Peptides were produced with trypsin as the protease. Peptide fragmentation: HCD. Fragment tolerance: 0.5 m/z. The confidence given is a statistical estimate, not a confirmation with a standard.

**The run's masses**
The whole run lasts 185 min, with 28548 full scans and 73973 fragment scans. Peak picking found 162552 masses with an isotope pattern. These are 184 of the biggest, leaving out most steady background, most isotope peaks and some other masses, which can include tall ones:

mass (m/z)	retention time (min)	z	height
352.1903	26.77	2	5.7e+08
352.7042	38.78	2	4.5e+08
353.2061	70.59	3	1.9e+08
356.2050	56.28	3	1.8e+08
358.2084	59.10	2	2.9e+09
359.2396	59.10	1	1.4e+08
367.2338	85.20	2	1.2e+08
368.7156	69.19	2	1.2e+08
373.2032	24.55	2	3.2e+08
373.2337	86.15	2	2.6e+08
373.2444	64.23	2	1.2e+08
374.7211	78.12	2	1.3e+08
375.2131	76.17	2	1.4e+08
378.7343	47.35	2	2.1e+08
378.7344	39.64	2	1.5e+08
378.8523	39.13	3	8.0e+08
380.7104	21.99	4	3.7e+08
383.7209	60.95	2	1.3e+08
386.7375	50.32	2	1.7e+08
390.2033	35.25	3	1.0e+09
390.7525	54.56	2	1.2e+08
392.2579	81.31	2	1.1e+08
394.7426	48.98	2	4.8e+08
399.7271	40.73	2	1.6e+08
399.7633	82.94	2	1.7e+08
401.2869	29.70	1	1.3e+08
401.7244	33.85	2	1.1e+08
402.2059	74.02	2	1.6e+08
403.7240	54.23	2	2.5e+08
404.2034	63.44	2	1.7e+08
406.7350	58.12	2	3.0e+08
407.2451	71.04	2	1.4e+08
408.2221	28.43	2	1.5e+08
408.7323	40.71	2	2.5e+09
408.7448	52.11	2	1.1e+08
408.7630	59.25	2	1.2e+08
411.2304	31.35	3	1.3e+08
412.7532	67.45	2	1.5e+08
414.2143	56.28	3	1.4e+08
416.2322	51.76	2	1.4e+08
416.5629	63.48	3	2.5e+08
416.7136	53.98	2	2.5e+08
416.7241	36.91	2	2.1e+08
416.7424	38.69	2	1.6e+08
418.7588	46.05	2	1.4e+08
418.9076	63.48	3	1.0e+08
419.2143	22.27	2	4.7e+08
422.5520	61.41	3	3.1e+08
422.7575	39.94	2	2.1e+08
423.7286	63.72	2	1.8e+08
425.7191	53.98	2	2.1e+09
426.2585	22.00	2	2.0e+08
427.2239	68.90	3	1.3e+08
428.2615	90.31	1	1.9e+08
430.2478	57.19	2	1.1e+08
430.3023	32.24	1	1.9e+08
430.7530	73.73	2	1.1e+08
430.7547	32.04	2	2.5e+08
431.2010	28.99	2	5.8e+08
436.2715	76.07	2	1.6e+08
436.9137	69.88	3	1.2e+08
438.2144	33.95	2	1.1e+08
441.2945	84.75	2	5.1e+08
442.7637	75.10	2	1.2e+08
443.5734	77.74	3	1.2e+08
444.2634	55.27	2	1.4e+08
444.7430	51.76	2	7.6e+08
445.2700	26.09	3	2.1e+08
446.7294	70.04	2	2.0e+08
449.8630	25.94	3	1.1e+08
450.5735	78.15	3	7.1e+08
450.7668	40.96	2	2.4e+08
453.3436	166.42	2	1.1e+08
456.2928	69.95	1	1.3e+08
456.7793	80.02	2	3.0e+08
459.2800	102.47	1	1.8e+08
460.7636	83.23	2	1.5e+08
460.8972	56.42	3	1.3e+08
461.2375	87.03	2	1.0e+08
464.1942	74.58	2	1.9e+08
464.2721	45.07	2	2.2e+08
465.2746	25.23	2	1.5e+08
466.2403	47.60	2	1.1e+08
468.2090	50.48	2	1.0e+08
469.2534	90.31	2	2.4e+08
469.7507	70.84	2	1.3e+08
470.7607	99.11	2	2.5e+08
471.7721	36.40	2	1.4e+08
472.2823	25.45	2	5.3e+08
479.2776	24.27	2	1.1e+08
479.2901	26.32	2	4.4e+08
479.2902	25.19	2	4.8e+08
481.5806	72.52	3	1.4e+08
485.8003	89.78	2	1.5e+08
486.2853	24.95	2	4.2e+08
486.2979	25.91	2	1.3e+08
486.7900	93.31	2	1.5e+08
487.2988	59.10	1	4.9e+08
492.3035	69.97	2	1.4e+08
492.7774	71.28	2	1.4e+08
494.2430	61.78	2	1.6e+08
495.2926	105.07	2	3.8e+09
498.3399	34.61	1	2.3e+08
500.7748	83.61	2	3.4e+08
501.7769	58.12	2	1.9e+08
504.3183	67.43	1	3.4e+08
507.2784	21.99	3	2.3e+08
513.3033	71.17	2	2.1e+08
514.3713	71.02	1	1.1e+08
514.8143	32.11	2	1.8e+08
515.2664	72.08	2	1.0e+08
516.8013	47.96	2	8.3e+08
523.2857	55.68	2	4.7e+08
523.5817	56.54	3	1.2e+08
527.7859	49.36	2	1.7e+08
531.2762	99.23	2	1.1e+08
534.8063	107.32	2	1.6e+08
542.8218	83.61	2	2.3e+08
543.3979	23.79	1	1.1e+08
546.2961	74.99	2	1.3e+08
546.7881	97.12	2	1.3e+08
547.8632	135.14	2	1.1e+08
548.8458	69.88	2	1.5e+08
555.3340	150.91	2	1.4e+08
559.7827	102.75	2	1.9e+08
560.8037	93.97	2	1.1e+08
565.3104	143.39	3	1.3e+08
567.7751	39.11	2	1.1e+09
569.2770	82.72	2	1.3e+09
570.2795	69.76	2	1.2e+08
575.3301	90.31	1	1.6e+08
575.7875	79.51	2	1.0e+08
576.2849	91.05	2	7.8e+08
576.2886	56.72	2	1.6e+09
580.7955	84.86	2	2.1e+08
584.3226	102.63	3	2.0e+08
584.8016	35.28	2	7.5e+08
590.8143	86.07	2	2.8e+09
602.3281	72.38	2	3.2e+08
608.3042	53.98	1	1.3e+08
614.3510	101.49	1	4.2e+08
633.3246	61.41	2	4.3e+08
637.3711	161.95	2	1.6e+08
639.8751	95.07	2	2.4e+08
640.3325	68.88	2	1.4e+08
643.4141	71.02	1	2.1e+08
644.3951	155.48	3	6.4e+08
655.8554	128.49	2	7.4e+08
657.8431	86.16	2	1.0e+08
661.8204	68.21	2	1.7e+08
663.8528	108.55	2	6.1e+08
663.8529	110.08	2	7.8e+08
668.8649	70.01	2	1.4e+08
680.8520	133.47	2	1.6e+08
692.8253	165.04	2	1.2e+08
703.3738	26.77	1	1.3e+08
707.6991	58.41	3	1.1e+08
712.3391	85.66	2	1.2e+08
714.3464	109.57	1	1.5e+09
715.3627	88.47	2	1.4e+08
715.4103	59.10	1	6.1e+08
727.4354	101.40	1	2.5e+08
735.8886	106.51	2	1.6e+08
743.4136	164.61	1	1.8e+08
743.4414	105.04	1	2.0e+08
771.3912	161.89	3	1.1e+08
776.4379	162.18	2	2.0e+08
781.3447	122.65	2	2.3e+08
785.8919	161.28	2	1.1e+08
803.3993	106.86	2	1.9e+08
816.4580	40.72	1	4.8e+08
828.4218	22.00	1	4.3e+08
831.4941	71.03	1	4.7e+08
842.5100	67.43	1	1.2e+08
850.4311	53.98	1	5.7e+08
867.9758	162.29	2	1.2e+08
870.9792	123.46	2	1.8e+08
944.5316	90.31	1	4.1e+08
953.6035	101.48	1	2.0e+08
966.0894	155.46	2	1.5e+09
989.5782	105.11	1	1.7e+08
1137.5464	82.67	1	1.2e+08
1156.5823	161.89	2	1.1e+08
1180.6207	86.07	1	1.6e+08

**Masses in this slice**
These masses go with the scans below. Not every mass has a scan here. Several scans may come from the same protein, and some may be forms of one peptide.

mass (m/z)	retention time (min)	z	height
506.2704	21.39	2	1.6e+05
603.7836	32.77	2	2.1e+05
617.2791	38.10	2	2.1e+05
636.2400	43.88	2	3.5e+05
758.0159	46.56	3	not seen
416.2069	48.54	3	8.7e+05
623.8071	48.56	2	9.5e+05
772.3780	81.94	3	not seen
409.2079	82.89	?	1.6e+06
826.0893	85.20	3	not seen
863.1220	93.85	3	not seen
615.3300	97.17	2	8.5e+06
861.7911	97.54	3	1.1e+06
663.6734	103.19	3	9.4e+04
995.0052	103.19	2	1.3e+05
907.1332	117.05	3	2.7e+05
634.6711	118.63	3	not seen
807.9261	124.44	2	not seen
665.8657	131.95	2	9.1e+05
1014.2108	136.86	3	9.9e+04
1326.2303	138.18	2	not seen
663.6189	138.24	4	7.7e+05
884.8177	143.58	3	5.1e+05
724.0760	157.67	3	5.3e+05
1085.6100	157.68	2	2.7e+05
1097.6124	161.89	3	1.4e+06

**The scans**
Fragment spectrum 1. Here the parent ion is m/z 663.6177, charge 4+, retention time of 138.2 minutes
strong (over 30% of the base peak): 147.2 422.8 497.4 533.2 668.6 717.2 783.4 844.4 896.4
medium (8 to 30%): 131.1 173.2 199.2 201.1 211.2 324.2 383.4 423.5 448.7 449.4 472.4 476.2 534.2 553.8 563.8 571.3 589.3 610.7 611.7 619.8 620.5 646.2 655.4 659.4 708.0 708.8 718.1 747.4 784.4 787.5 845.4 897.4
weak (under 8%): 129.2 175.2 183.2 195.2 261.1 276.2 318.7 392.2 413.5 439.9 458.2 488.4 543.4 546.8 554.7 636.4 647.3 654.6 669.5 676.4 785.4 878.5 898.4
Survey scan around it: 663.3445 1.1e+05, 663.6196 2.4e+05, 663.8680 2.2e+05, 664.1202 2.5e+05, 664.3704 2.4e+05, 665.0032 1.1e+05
Candidates, best first:
- RNPNATELPLLPPPPSLPTIGAETR (confidence 99%)
Marked peaks: a1 (129.2), y1 (175.2), y2 (276.2), b7^2 (392.2), y8^2 (422.8), b8^2 (448.7), y4-H2O (458.2), y4 (476.2), b9^2 (497.4), y5 (533.2), y5 isotope (534.2), b10^2 (553.8), y11^2 (571.3), y12^2 (619.8), b6-H2O (636.4), y6 (646.2), y6 isotope (647.3), y13^2 (668.6), y14^2 (717.2), y7 (747.4), b7 (783.4), b7 isotope (784.4), y8 (844.4), y8 isotope (845.4), b8 (896.4), b8 isotope (897.4)

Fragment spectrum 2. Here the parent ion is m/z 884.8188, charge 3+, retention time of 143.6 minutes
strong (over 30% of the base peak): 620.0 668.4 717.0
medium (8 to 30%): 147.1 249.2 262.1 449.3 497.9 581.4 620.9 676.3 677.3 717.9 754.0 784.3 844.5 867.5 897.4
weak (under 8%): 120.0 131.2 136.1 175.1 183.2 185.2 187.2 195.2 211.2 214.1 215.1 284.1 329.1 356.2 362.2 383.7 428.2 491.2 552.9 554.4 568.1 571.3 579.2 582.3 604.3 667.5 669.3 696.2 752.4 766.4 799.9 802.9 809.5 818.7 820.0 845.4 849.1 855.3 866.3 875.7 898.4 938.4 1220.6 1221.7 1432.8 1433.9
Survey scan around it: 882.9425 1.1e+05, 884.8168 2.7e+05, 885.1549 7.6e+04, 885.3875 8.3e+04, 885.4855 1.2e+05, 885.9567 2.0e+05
Against scan 1, this peptide measures about 0.99 Da heavier. Shared peaks include scan 1's b9^2, y1, y8, y11^2, y12^2, y13^2 and y14^2.
Candidates, best first:
- RN(deam)PNATELPLLPPPPSLPTIGAETR (confidence 50%)
- RNPN(deam)ATELPLLPPPPSLPTIGAETR (confidence 40%)
Marked peaks (best match): y1 (175.1), b3^2 (185.2), b8^2 (449.3), b9^2 (497.9), y11^2 (571.3), y12^2 (620.0), y13^2 (668.4), y14^2 (717.0), b7-H2O (766.4), b7 (784.3), y8 (844.5), y8 isotope (845.4), b8 (897.4), b8 isotope (898.4), b11 (1220.6), y12-NH3 (1221.7), y14 (1432.8), y14 isotope (1433.9)

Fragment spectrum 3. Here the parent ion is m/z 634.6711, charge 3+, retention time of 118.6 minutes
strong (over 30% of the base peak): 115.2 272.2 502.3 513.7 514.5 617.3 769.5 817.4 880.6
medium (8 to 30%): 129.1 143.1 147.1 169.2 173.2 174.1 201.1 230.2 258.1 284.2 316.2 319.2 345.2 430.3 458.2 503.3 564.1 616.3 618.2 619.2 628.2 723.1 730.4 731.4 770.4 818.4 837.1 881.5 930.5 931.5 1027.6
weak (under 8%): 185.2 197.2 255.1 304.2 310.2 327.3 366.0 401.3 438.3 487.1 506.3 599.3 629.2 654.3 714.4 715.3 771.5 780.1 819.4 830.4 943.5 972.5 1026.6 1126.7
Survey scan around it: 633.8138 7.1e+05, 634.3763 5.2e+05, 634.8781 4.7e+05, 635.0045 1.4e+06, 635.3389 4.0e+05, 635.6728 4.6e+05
Candidates, best first:
- AASDIW(kyn)KPVLSIDTEPR (confidence 90%)
Marked peaks: a2 (115.2), b2 (143.1), b4^2 (173.2), y3^2 (201.1), b3 (230.2), y2-NH3 (255.1), y2 (272.2), b4 (345.2), y3 (401.3), a5 (430.3), b5 (458.2), b9^2 (487.1), y4 (502.3), y4 isotope (503.3), y9-H2O^2 (506.3), y10^2 (564.1), y5-H2O (599.3), y5 (617.3), y5 isotope (618.2), y11^2 (628.2), y12^2 (723.1), y6 (730.4), y6 isotope (731.4), y7 (817.4), y7 isotope (818.4), y14^2 (837.1), y15^2 (880.6), y8 (930.5), y8 isotope (931.5), b9 (972.5), y10 (1126.7)

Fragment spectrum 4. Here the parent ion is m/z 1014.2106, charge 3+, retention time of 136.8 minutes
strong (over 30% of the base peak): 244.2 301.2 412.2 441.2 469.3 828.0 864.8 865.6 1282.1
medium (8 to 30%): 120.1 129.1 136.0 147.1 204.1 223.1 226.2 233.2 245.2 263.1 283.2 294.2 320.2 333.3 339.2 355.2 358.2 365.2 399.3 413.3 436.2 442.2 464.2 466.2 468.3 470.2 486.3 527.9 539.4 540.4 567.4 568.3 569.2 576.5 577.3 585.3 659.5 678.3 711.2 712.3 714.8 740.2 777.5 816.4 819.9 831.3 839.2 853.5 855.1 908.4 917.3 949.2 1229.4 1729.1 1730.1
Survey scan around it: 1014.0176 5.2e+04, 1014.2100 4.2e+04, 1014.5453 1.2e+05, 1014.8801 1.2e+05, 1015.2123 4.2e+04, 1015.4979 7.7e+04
Candidates, best first:
- QPLFVPTTSGPSTPPGLVLPHTEFQPAPK (confidence 90%)
Marked peaks: imm(F) (120.1), y1-H2O (129.1), y1 (147.1), b2 (226.2), y2 (244.2), b3 (339.2), y4 (412.2), b4-H2O (468.3), b4-NH3 (469.3), b4 (486.3), y9^2 (527.9), b5-H2O (567.4), b5-NH3 (568.3), b5-NH3 isotope (569.2), y10^2 (576.5), b5 (585.3), y7 (816.4), b17^2 (839.2), y16^2 (864.8), y8 (917.3)

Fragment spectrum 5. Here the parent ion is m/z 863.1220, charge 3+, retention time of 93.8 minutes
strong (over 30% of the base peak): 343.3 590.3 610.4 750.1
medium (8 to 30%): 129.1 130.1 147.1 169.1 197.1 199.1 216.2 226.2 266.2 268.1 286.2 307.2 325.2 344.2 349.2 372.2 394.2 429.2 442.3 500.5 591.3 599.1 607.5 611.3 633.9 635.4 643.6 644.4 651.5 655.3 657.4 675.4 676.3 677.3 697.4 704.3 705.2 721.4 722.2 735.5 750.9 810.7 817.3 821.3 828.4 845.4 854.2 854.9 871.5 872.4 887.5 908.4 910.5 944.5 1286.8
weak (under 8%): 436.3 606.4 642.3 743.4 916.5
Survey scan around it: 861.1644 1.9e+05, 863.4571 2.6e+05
Candidates, best first:
- KPPAPPSPVQSQSPSTNW(kyn)SPAVPVK (confidence 90%)
Marked peaks: y1-H2O (129.1), y1 (147.1), b2 (226.2), y3-H2O (325.2), y3 (343.3), y7^2 (349.2), b4 (394.2), b9^2 (436.3), y4 (442.3), b10^2 (500.5), b12-H2O^2 (599.1), y6 (610.4), y6 isotope (611.3), b13-H2O^2 (642.3), b13^2 (651.5), b7-H2O (657.4), b7 (675.4), b7 isotope (676.3), y7 (697.4), b15^2 (743.4), b9 (871.5), b9 isotope (872.4), y8 (887.5), y17^2 (908.4), y12 (1286.8)

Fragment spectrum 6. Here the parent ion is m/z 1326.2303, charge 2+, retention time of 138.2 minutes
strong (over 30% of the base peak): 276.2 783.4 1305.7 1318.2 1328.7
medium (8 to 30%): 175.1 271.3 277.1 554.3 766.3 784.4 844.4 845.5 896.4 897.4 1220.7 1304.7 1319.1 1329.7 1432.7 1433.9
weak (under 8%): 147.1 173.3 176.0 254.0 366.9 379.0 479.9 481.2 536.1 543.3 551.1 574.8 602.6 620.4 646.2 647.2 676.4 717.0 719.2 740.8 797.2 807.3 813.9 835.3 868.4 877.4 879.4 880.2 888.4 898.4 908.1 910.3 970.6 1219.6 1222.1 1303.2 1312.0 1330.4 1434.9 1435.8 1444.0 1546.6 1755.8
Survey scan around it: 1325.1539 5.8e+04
The same neutral mass as scan 1, in a different charge state and at about the same time. Recurring here: scan 1's b7, b8, y1, y2, y6, y8 and y14^2.
Candidates, best first:
- RNPNATELPLLPPPPSLPTIGAETR (confidence 90%)
Marked peaks: y1 (175.1), b2-NH3 (254.0), b2 (271.3), y2 (276.2), y6 (646.2), y14^2 (717.0), b7-NH3 (766.3), b7 (783.4), b7 isotope (784.4), y8 (844.4), y8 isotope (845.5), a8 (868.4), b8-NH3 (879.4), b8 (896.4), b8 isotope (897.4), b11 (1219.6), y12-H2O (1220.7), y14 (1432.7), y17 (1755.8)

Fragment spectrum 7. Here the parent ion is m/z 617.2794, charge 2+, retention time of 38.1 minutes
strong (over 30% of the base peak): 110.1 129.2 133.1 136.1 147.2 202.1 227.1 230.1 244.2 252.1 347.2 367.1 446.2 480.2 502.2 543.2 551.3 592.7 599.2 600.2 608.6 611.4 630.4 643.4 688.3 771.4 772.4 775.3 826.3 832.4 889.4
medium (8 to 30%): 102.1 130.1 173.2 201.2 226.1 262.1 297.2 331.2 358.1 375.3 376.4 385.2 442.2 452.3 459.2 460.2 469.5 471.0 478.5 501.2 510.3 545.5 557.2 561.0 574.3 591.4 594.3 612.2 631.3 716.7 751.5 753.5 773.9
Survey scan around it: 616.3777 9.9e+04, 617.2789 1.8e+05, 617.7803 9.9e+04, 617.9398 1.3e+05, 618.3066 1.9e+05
Candidates, best first:
- TQHLYQSNEN (confidence 99%)
Marked peaks: imm(H) (110.1), y1 (133.1), imm(Y) (136.1), a2 (202.1), b2 (230.1), y2 (262.1), y3-H2O (358.1), b3 (367.1), a4 (452.3), b4 (480.2), precursor-H2O^2 (608.6), b5 (643.4), b6 (771.4)

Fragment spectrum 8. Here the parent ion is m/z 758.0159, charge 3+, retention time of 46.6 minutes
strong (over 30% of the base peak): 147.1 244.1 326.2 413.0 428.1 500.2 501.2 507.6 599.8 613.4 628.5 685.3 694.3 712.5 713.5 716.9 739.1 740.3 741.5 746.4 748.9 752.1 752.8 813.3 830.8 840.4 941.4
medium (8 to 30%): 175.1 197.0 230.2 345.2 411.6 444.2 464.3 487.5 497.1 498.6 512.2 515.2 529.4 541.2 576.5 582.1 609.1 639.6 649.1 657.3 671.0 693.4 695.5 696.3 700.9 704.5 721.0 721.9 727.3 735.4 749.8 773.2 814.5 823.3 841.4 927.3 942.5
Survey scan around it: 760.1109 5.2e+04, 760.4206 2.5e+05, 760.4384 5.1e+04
Candidates, best first:
- SSSGHEVENSTTDTQVISHEK (confidence 99%)
Marked peaks: y1 (147.1), b2 (175.1), b9^2 (464.3), y13^3 (487.5), y4 (500.2), b10^2 (507.6), y5 (613.4), b13-H2O^2 (657.3), y6 (712.5), y6 isotope (713.5), b14^2 (716.9), precursor-H2O^3 (752.1), b8 (813.3), y7-NH3 (823.3), b16^2 (830.8), y7 (840.4), y7 isotope (841.4), b9 (927.3), y8 (941.4), y8 isotope (942.5)

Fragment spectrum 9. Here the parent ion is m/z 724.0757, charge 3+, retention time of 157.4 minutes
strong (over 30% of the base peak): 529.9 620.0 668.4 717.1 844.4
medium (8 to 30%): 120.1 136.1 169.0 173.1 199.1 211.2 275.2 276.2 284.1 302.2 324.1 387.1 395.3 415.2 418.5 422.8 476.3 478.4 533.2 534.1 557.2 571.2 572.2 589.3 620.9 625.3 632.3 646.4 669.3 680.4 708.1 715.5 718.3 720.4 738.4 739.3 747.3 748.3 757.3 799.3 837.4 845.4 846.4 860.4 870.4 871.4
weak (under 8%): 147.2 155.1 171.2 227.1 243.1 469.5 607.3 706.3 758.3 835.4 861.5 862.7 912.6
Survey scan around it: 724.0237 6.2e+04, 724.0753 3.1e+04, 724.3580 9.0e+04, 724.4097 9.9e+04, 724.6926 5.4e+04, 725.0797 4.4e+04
Compared with scan 1, the neutral mass is about 481.24 Da lighter. Recurring here: scan 1's y6, y7, y8, y8^2, y11^2, y12^2, y13^2 and y14^2. Moved by the same mass: that scan's b7 to 302.2 (b3 here), b8 to 415.2 (b4 here).
Candidates, best first:
- ATELPLLPPPPSLPTIGAETR (confidence 99%)
Marked peaks: b2-H2O (155.1), b2 (173.1), y2 (276.2), b3-H2O (284.1), b3 (302.2), b4 (415.2), y8^2 (422.8), y4 (476.3), y5 (533.2), y5 isotope (534.1), y11^2 (571.2), y12^2 (620.0), b6 (625.3), y6 (646.4), y13^2 (668.4), y14^2 (717.1), b7-H2O (720.4), b7 (738.4), b7 isotope (739.3), y7 (747.3), y7 isotope (748.3), b8 (835.4), y8 (844.4), y8 isotope (845.4)

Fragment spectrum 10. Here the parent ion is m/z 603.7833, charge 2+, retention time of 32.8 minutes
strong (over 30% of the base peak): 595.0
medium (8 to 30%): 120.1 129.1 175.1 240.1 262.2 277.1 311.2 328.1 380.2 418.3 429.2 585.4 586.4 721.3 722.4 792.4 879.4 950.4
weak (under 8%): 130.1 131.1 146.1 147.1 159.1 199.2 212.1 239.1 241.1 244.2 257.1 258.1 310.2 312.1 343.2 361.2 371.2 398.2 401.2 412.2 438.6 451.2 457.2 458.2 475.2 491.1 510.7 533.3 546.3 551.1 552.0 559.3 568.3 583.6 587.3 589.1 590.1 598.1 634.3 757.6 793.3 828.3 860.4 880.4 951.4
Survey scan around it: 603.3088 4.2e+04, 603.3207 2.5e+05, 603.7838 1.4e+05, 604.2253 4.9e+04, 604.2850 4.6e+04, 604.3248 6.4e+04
Candidates, best first:
- QQASASTDGVDK (confidence 99%)
Marked peaks: y1-H2O (129.1), y1 (147.1), b2-H2O (239.1), b2-NH3 (240.1), y2-H2O (244.2), b2 (257.1), y2 (262.2), b3-H2O (310.2), b3-NH3 (311.2), b3 (328.1), y3-H2O (343.2), y3 (361.2), b4-NH3 (398.2), y4-NH3 (401.2), y4 (418.3), a5 (458.2), y5 (533.3), precursor-H2O^2 (595.0), y6 (634.3), y7 (721.3), y7 isotope (722.4), y8 (792.4), y8 isotope (793.3), b9-H2O (828.3), y9 (879.4), y9 isotope (880.4), y10 (950.4), y10 isotope (951.4)

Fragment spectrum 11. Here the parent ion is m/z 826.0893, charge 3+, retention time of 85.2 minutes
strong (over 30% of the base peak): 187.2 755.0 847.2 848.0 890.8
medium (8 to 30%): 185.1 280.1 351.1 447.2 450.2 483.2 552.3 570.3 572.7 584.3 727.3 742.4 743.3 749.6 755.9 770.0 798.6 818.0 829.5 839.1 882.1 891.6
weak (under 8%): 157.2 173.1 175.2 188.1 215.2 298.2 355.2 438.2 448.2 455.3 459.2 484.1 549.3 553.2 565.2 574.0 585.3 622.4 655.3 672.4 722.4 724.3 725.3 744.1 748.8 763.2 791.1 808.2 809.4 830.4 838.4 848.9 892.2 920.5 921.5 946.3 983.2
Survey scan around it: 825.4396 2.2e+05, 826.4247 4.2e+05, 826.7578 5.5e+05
Candidates, best first:
- TIPSLGQSPGPVVVSNNSSAHGSQR (confidence 99%)
Marked peaks: y1 (175.2), a2 (187.2), b2 (215.2), y4 (447.2), y11^2 (572.7), y5 (584.3), y5 isotope (585.3), y12^2 (622.4), y6 (655.3), y7-H2O (724.3), y7 (742.4), y23^3 (755.0), y15^2 (770.0), y16^2 (798.6), y8 (829.5), y8 isotope (830.4), y17^2 (847.2), y18^2 (890.8), b10-H2O (920.5), y20^2 (983.2)

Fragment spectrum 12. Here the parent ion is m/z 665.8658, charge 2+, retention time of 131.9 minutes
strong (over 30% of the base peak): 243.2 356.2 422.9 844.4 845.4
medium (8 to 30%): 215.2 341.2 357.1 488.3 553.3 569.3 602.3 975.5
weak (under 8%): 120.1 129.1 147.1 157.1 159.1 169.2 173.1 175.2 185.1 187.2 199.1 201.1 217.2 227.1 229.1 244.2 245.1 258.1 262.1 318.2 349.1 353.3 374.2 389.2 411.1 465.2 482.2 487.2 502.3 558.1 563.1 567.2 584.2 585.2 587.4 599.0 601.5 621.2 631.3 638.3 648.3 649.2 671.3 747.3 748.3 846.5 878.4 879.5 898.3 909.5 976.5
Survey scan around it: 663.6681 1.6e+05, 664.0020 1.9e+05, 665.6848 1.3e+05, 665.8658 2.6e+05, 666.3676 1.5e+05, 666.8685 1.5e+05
Candidates, best first:
- LELMPC(cam)VVLTR (confidence 99%)
Marked peaks: y1-H2O (157.1), y1 (175.2), a2 (215.2), b2 (243.2), y2-H2O (258.1), b3 (356.2), b3 isotope (357.1), y6^2 (374.2), y3 (389.2), y7^2 (422.9), b4 (487.2), y4 (488.3), y5-H2O (569.3), b5 (584.2), y5 (587.4), y6 (747.3), y6 isotope (748.3), y7 (844.4), y7 isotope (845.4), y8 (975.5), y8 isotope (976.5)

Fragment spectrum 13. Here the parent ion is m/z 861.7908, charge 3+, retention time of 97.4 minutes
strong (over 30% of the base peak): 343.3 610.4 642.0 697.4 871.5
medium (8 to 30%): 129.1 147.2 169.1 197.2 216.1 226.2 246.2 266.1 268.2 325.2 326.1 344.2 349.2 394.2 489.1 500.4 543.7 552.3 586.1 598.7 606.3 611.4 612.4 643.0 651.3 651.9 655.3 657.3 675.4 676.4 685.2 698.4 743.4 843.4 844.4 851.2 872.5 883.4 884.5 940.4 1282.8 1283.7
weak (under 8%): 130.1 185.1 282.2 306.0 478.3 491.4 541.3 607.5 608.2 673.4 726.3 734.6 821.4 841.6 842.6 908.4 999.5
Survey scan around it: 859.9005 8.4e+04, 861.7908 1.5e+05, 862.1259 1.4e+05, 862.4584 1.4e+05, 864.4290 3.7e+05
Relative to scan 5, the neutral mass is about 3.99 Da lighter. Shared peaks include that scan's b10^2, b13^2, b15^2, y1, y3, y6, y7 and y7^2. Shifted by that mass: scan 5's y8 to 883.4, y12 to 1282.8.
Candidates, best first:
- KPPAPPSPVQSQSPSTNWSPAVPVK (confidence 99%)
Marked peaks: y1-H2O (129.1), y1 (147.2), b2 (226.2), y2 (246.2), y3-H2O (325.2), y3 (343.3), y7^2 (349.2), b4 (394.2), b5 (491.4), b10^2 (500.4), y6 (610.4), y6 isotope (611.4), y12^2 (642.0), b13^2 (651.3), b7-H2O (657.3), b7 (675.4), y7 (697.4), y7 isotope (698.4), b15-H2O^2 (734.6), b15^2 (743.4), b17^2 (851.2), b9 (871.5), b9 isotope (872.5), y8 (883.4), y8 isotope (884.5), b10 (999.5), y12 (1282.8), y12 isotope (1283.7)

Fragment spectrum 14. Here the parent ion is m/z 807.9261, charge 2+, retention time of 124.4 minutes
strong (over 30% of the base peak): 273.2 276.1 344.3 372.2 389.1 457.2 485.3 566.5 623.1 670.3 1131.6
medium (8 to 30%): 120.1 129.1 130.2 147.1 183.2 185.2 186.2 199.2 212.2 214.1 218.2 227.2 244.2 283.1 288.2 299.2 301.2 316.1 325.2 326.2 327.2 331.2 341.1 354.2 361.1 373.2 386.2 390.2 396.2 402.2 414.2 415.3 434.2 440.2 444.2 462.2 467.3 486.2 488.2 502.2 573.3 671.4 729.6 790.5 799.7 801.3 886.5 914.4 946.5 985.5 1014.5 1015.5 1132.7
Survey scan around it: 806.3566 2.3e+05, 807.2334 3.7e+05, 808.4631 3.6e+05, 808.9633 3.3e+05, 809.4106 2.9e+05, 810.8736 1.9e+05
Candidates, best first:
- C(cam)DILVQEELLASPK (confidence 99%)
Marked peaks: y1-H2O (129.1), y1 (147.1), y2-NH3 (227.2), y2 (244.2), b2 (276.1), y3 (331.2), a3 (361.1), b3 (389.1), b3 isotope (390.2), y4 (402.2), b4 (502.2), a5 (573.3), y12^2 (670.3), b6 (729.6), y8 (886.5), y9 (1014.5)

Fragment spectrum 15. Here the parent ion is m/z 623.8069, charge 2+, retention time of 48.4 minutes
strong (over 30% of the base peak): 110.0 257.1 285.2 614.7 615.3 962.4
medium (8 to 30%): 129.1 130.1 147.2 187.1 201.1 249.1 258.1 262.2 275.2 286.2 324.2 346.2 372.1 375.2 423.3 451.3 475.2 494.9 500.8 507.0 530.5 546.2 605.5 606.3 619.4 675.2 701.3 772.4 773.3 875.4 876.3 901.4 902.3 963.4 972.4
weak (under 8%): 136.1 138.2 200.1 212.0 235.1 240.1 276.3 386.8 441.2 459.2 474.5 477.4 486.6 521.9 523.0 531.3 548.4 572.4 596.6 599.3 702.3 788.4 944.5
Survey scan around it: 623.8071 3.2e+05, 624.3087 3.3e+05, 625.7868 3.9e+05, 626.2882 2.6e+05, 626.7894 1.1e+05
Candidates, best first:
- HFSSLEAEAQK (confidence 99%)
Marked peaks: y1 (147.2), a2 (257.1), y2 (275.2), b2 (285.2), y3 (346.2), b3 (372.1), b4-H2O (441.2), b8^2 (451.3), b4 (459.2), y4 (475.2), y5 (546.2), b5 (572.4), precursor-H2O^2 (614.7), y6 (675.2), b6 (701.3), b6 isotope (702.3), b7 (772.4), b7 isotope (773.3), y7 (788.4), y8 (875.4), y8 isotope (876.3), b8 (901.4), b8 isotope (902.3), y9 (962.4), y9 isotope (963.4), b9 (972.4)

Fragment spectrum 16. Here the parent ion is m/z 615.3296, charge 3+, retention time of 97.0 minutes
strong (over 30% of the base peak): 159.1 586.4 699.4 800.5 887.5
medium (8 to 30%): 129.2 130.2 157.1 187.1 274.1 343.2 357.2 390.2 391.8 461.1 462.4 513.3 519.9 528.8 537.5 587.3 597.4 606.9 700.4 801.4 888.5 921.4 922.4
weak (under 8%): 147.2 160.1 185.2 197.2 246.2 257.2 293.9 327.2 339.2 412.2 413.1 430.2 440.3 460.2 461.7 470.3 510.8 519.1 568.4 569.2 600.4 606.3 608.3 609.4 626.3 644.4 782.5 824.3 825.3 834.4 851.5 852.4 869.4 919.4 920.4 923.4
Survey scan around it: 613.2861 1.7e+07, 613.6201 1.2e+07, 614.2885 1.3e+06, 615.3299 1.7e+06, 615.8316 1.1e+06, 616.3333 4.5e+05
Candidates, best first:
- VSADGRLIIREEADGNK via the M+1 peak (confidence 80%)
- something unlisted (confidence 20%)
Marked peaks: y1-H2O (129.2), y1 (147.2), a2 (159.1), b2 (187.1), b5-H2O (412.2), b5 (430.2), b6-H2O (568.4), b6-NH3 (569.2), b6 (586.4), b6 isotope (587.3), b7 (699.4), b7 isotope (700.4)

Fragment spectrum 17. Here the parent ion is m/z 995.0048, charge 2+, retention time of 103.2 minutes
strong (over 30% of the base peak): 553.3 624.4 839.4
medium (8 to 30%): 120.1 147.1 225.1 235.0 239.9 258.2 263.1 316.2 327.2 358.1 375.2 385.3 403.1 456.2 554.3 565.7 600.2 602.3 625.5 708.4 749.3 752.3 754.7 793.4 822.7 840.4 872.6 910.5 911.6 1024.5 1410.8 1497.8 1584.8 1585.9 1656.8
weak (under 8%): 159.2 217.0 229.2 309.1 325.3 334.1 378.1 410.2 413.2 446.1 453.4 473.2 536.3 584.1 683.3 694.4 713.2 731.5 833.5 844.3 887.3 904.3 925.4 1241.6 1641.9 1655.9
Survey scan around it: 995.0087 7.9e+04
Candidates, best first:
- FSVASSGLSENASQAPARPL (confidence 99%)
Marked peaks: b2-H2O (217.0), y2 (229.2), b2 (235.0), b3-H2O (316.2), b3 (334.1), y3 (385.3), y4 (456.2), y5-NH3 (536.3), y5 (553.3), y5 isotope (554.3), y6 (624.4), y6 isotope (625.5), b8-H2O (731.5), b8 (749.3), y7 (752.3), y16^2 (793.4), y8 (839.4), y8 isotope (840.4), y9 (910.5), y9 isotope (911.6), y10 (1024.5), y14 (1410.8), y15 (1497.8), y16 (1584.8), y16 isotope (1585.9), y17 (1655.9), y17 isotope (1656.8)

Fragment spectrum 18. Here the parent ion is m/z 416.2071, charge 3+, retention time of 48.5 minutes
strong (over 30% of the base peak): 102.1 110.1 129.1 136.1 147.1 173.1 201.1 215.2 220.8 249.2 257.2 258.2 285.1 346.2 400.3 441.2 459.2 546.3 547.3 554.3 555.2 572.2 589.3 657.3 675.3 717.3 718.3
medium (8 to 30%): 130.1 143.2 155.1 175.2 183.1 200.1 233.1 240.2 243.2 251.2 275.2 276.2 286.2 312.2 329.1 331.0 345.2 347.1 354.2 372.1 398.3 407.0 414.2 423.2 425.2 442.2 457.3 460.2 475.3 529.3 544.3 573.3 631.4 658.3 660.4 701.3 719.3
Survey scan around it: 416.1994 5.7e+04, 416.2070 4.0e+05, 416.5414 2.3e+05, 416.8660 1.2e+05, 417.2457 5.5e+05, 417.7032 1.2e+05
Same neutral mass as scan 15, in a different charge state and at about the same time. Recurring here: scan 15's b5, b6, y1, y2, y3, y4, y5 and y6.
Candidates, best first:
- HFSSLEAEAQK (confidence 99%)
Marked peaks: imm(H) (110.1), y1-H2O (129.1), b2^2 (143.2), y1 (147.1), a2 or y2-H2O (257.2), y2 (275.2), b2 (285.1), y3-NH3 or y6-H2O^2 (329.1), y3 (346.2), b3-H2O (354.2), b3 (372.1), b4-H2O (441.2), b4-H2O isotope (442.2), b4 (459.2), b4 isotope (460.2), y4 (475.3), y5-NH3 (529.3), y5 (546.3), y5 isotope (547.3), b5 (572.2), b5 isotope (573.3), y6 (675.3), b6 (701.3)

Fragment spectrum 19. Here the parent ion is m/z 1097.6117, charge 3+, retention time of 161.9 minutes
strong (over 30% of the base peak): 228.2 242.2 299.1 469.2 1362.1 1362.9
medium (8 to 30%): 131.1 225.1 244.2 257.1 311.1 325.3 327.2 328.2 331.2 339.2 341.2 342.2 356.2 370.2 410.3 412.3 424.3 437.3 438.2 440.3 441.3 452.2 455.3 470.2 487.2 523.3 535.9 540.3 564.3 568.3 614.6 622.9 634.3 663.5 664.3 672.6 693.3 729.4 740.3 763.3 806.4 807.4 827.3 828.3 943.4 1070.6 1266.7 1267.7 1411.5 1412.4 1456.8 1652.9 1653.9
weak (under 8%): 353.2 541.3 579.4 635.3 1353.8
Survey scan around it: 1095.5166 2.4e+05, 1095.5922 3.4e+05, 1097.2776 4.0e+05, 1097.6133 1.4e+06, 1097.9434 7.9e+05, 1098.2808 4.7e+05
Candidates, best first:
- LQGAVVPPVNGVEIHVDSVLPVPPIEFGVSPK via the M+1 peak (confidence 80%)
- LQGAVVPPVN(deam)GVEIHVDSVLPVPPIEFGVSPK (confidence 10%)
- something unlisted (confidence 10%)
Marked peaks (best match): b2-NH3 (225.1), b2 (242.2), y2 (244.2), b3 (299.1), y3 (331.2), b4-NH3 (353.2), b4 (370.2), y4-H2O (412.3), b5-NH3 (452.2), b5 (469.2), y5 (487.2), y10^2 (535.9), a6 (540.3), b6 (568.3), y6 (634.3), y6 isotope (635.3), y7 (763.3), y10 (1070.6), y12 (1266.7), y12 isotope (1267.7), y26^2 (1362.1), y27^2 (1411.5)

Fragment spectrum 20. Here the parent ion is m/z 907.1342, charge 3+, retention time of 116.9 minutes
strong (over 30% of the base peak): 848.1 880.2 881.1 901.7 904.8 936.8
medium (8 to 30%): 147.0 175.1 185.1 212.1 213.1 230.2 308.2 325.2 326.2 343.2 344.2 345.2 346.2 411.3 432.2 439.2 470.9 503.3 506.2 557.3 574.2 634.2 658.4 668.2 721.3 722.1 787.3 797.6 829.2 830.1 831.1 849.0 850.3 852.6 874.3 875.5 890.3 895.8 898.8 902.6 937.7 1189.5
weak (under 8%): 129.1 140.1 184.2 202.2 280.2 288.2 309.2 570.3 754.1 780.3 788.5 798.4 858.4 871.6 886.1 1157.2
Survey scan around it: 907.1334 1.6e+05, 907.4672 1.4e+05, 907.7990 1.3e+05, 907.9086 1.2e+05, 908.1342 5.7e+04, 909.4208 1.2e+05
Candidates, best first:
- QTILNDYITSQQM(ox)QVNLRPDVAR (confidence 99%)
Marked peaks: y1 (175.1), a2 (202.2), b2-H2O (212.1), b2 (230.2), b3-H2O (325.2), b3 (343.2), y3 (345.2), b4-NH3 or y11^3 (439.2), y8^2 (470.9), y5 (557.3), b5 (570.3), b6-NH3 (668.2), y15^2 (880.2), b15^2 (890.3), y16^2 (936.8), y20^2 (1189.5)

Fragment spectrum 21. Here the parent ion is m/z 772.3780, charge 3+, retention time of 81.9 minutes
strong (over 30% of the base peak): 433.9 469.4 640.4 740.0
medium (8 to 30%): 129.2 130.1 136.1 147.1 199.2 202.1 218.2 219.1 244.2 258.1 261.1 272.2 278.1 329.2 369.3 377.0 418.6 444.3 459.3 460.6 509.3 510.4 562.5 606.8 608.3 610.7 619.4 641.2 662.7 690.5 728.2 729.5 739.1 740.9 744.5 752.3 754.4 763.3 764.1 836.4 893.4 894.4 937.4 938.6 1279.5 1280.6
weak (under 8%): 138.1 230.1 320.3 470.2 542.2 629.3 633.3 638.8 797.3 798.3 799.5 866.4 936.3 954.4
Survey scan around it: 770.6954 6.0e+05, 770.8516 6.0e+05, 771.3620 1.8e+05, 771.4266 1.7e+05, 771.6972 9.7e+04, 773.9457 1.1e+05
Candidates, best first:
- RPGGSSPLNAVPC(cam)EGPPGSEPPR (confidence 99%)
Marked peaks: a1 (129.2), y2 (272.2), b7^2 (320.3), y3 (369.3), b9^2 (433.9), b10^2 (469.4), b6 (542.2), y12^2 (640.4), b15^2 (740.0), b8 (752.3), y8 (836.4), b9 (866.4), y9 (893.4), y9 isotope (894.4), b10 (937.4), b10 isotope (938.6), y12 (1279.5), y12 isotope (1280.6)

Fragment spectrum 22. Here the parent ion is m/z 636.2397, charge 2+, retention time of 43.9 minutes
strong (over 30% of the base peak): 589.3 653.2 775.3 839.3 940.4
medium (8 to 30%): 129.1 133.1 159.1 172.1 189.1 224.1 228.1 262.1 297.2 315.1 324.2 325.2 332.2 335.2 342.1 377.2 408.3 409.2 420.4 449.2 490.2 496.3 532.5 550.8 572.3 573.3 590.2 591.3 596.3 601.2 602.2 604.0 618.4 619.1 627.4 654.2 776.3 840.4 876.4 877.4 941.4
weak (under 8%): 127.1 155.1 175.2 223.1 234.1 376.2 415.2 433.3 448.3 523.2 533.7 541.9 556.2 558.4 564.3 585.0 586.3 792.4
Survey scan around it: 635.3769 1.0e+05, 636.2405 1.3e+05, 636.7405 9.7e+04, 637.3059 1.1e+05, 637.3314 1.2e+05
Candidates, best first:
- GNC(cam)TWGM(ox)NC(cam)R (confidence 99%)
Marked peaks: b2-NH3 (155.1), imm(W) (159.1), b2 (172.1), y1 (175.2), b3-NH3 (315.1), b3 (332.2), y2 (335.2), b4-H2O (415.2), y6^2 (420.4), b4 (433.3), y3 (449.2), y8^2 (550.8), y4 (596.3), b5-H2O (601.2), b5 (619.1), precursor-H2O^2 (627.4), y5 (653.2), y5 isotope (654.2), y6 (839.3), y6 isotope (840.4), y7 (940.4), y7 isotope (941.4)

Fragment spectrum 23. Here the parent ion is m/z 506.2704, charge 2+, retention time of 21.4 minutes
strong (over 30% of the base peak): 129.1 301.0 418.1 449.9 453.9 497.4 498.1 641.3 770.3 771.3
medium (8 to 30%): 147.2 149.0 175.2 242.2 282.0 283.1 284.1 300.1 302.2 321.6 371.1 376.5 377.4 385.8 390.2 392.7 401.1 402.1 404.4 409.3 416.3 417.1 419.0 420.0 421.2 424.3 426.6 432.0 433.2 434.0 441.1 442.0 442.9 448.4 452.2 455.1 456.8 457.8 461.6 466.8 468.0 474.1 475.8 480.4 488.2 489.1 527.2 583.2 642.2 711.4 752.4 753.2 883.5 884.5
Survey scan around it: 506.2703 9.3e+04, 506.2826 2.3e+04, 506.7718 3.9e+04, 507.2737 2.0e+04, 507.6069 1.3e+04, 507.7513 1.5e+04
Candidates, best first:
- LKENHQSR (confidence 99%)
Marked peaks: y1 (175.2), b2 (242.2), b3 (371.1), y6^2 (385.8), y3 (390.2), y7^2 (449.9), precursor-H2O^2 (497.4), precursor-NH3^2 (498.1), y4 (527.2), y5 (641.3), y5 isotope (642.2), y6 (770.3), y6 isotope (771.3)

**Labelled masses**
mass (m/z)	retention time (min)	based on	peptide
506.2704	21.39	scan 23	LKENHQSR
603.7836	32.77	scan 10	QQASASTDGVDK
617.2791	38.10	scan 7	TQHLYQSNEN
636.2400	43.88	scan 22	GNC(cam)TWGM(ox)NC(cam)R
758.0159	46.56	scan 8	SSSGHEVENSTTDTQVISHEK
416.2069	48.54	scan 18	HFSSLEAEAQK
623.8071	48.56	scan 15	HFSSLEAEAQK
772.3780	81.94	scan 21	RPGGSSPLNAVPC(cam)EGPPGSEPPR
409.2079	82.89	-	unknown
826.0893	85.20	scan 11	TIPSLGQSPGPVVVSNNSSAHGSQR
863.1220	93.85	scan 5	KPPAPPSPVQSQSPSTNW(kyn)SPAVPVK
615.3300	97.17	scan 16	VSADGRLIIREEADGNK via the M+1 peak (uncertain)
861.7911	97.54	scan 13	KPPAPPSPVQSQSPSTNWSPAVPVK
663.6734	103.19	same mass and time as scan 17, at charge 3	FSVASSGLSENASQAPARPL
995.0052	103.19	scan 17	FSVASSGLSENASQAPARPL
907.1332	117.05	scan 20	QTILNDYITSQQM(ox)QVNLRPDVAR
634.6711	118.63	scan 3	AASDIW(kyn)KPVLSIDTEPR
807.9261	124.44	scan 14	C(cam)DILVQEELLASPK
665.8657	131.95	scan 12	LELMPC(cam)VVLTR
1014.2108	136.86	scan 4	QPLFVPTTSGPSTPPGLVLPHTEFQPAPK
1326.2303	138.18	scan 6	RNPNATELPLLPPPPSLPTIGAETR
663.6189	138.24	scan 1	RNPNATELPLLPPPPSLPTIGAETR
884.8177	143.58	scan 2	RN(deam)PNATELPLLPPPPSLPTIGAETR (site uncertain)
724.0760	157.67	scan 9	ATELPLLPPPPSLPTIGAETR
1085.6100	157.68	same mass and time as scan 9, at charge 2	ATELPLLPPPPSLPTIGAETR
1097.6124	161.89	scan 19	LQGAVVPPVNGVEIHVDSVLPVPPIEFGVSPK via the M+1 peak (uncertain)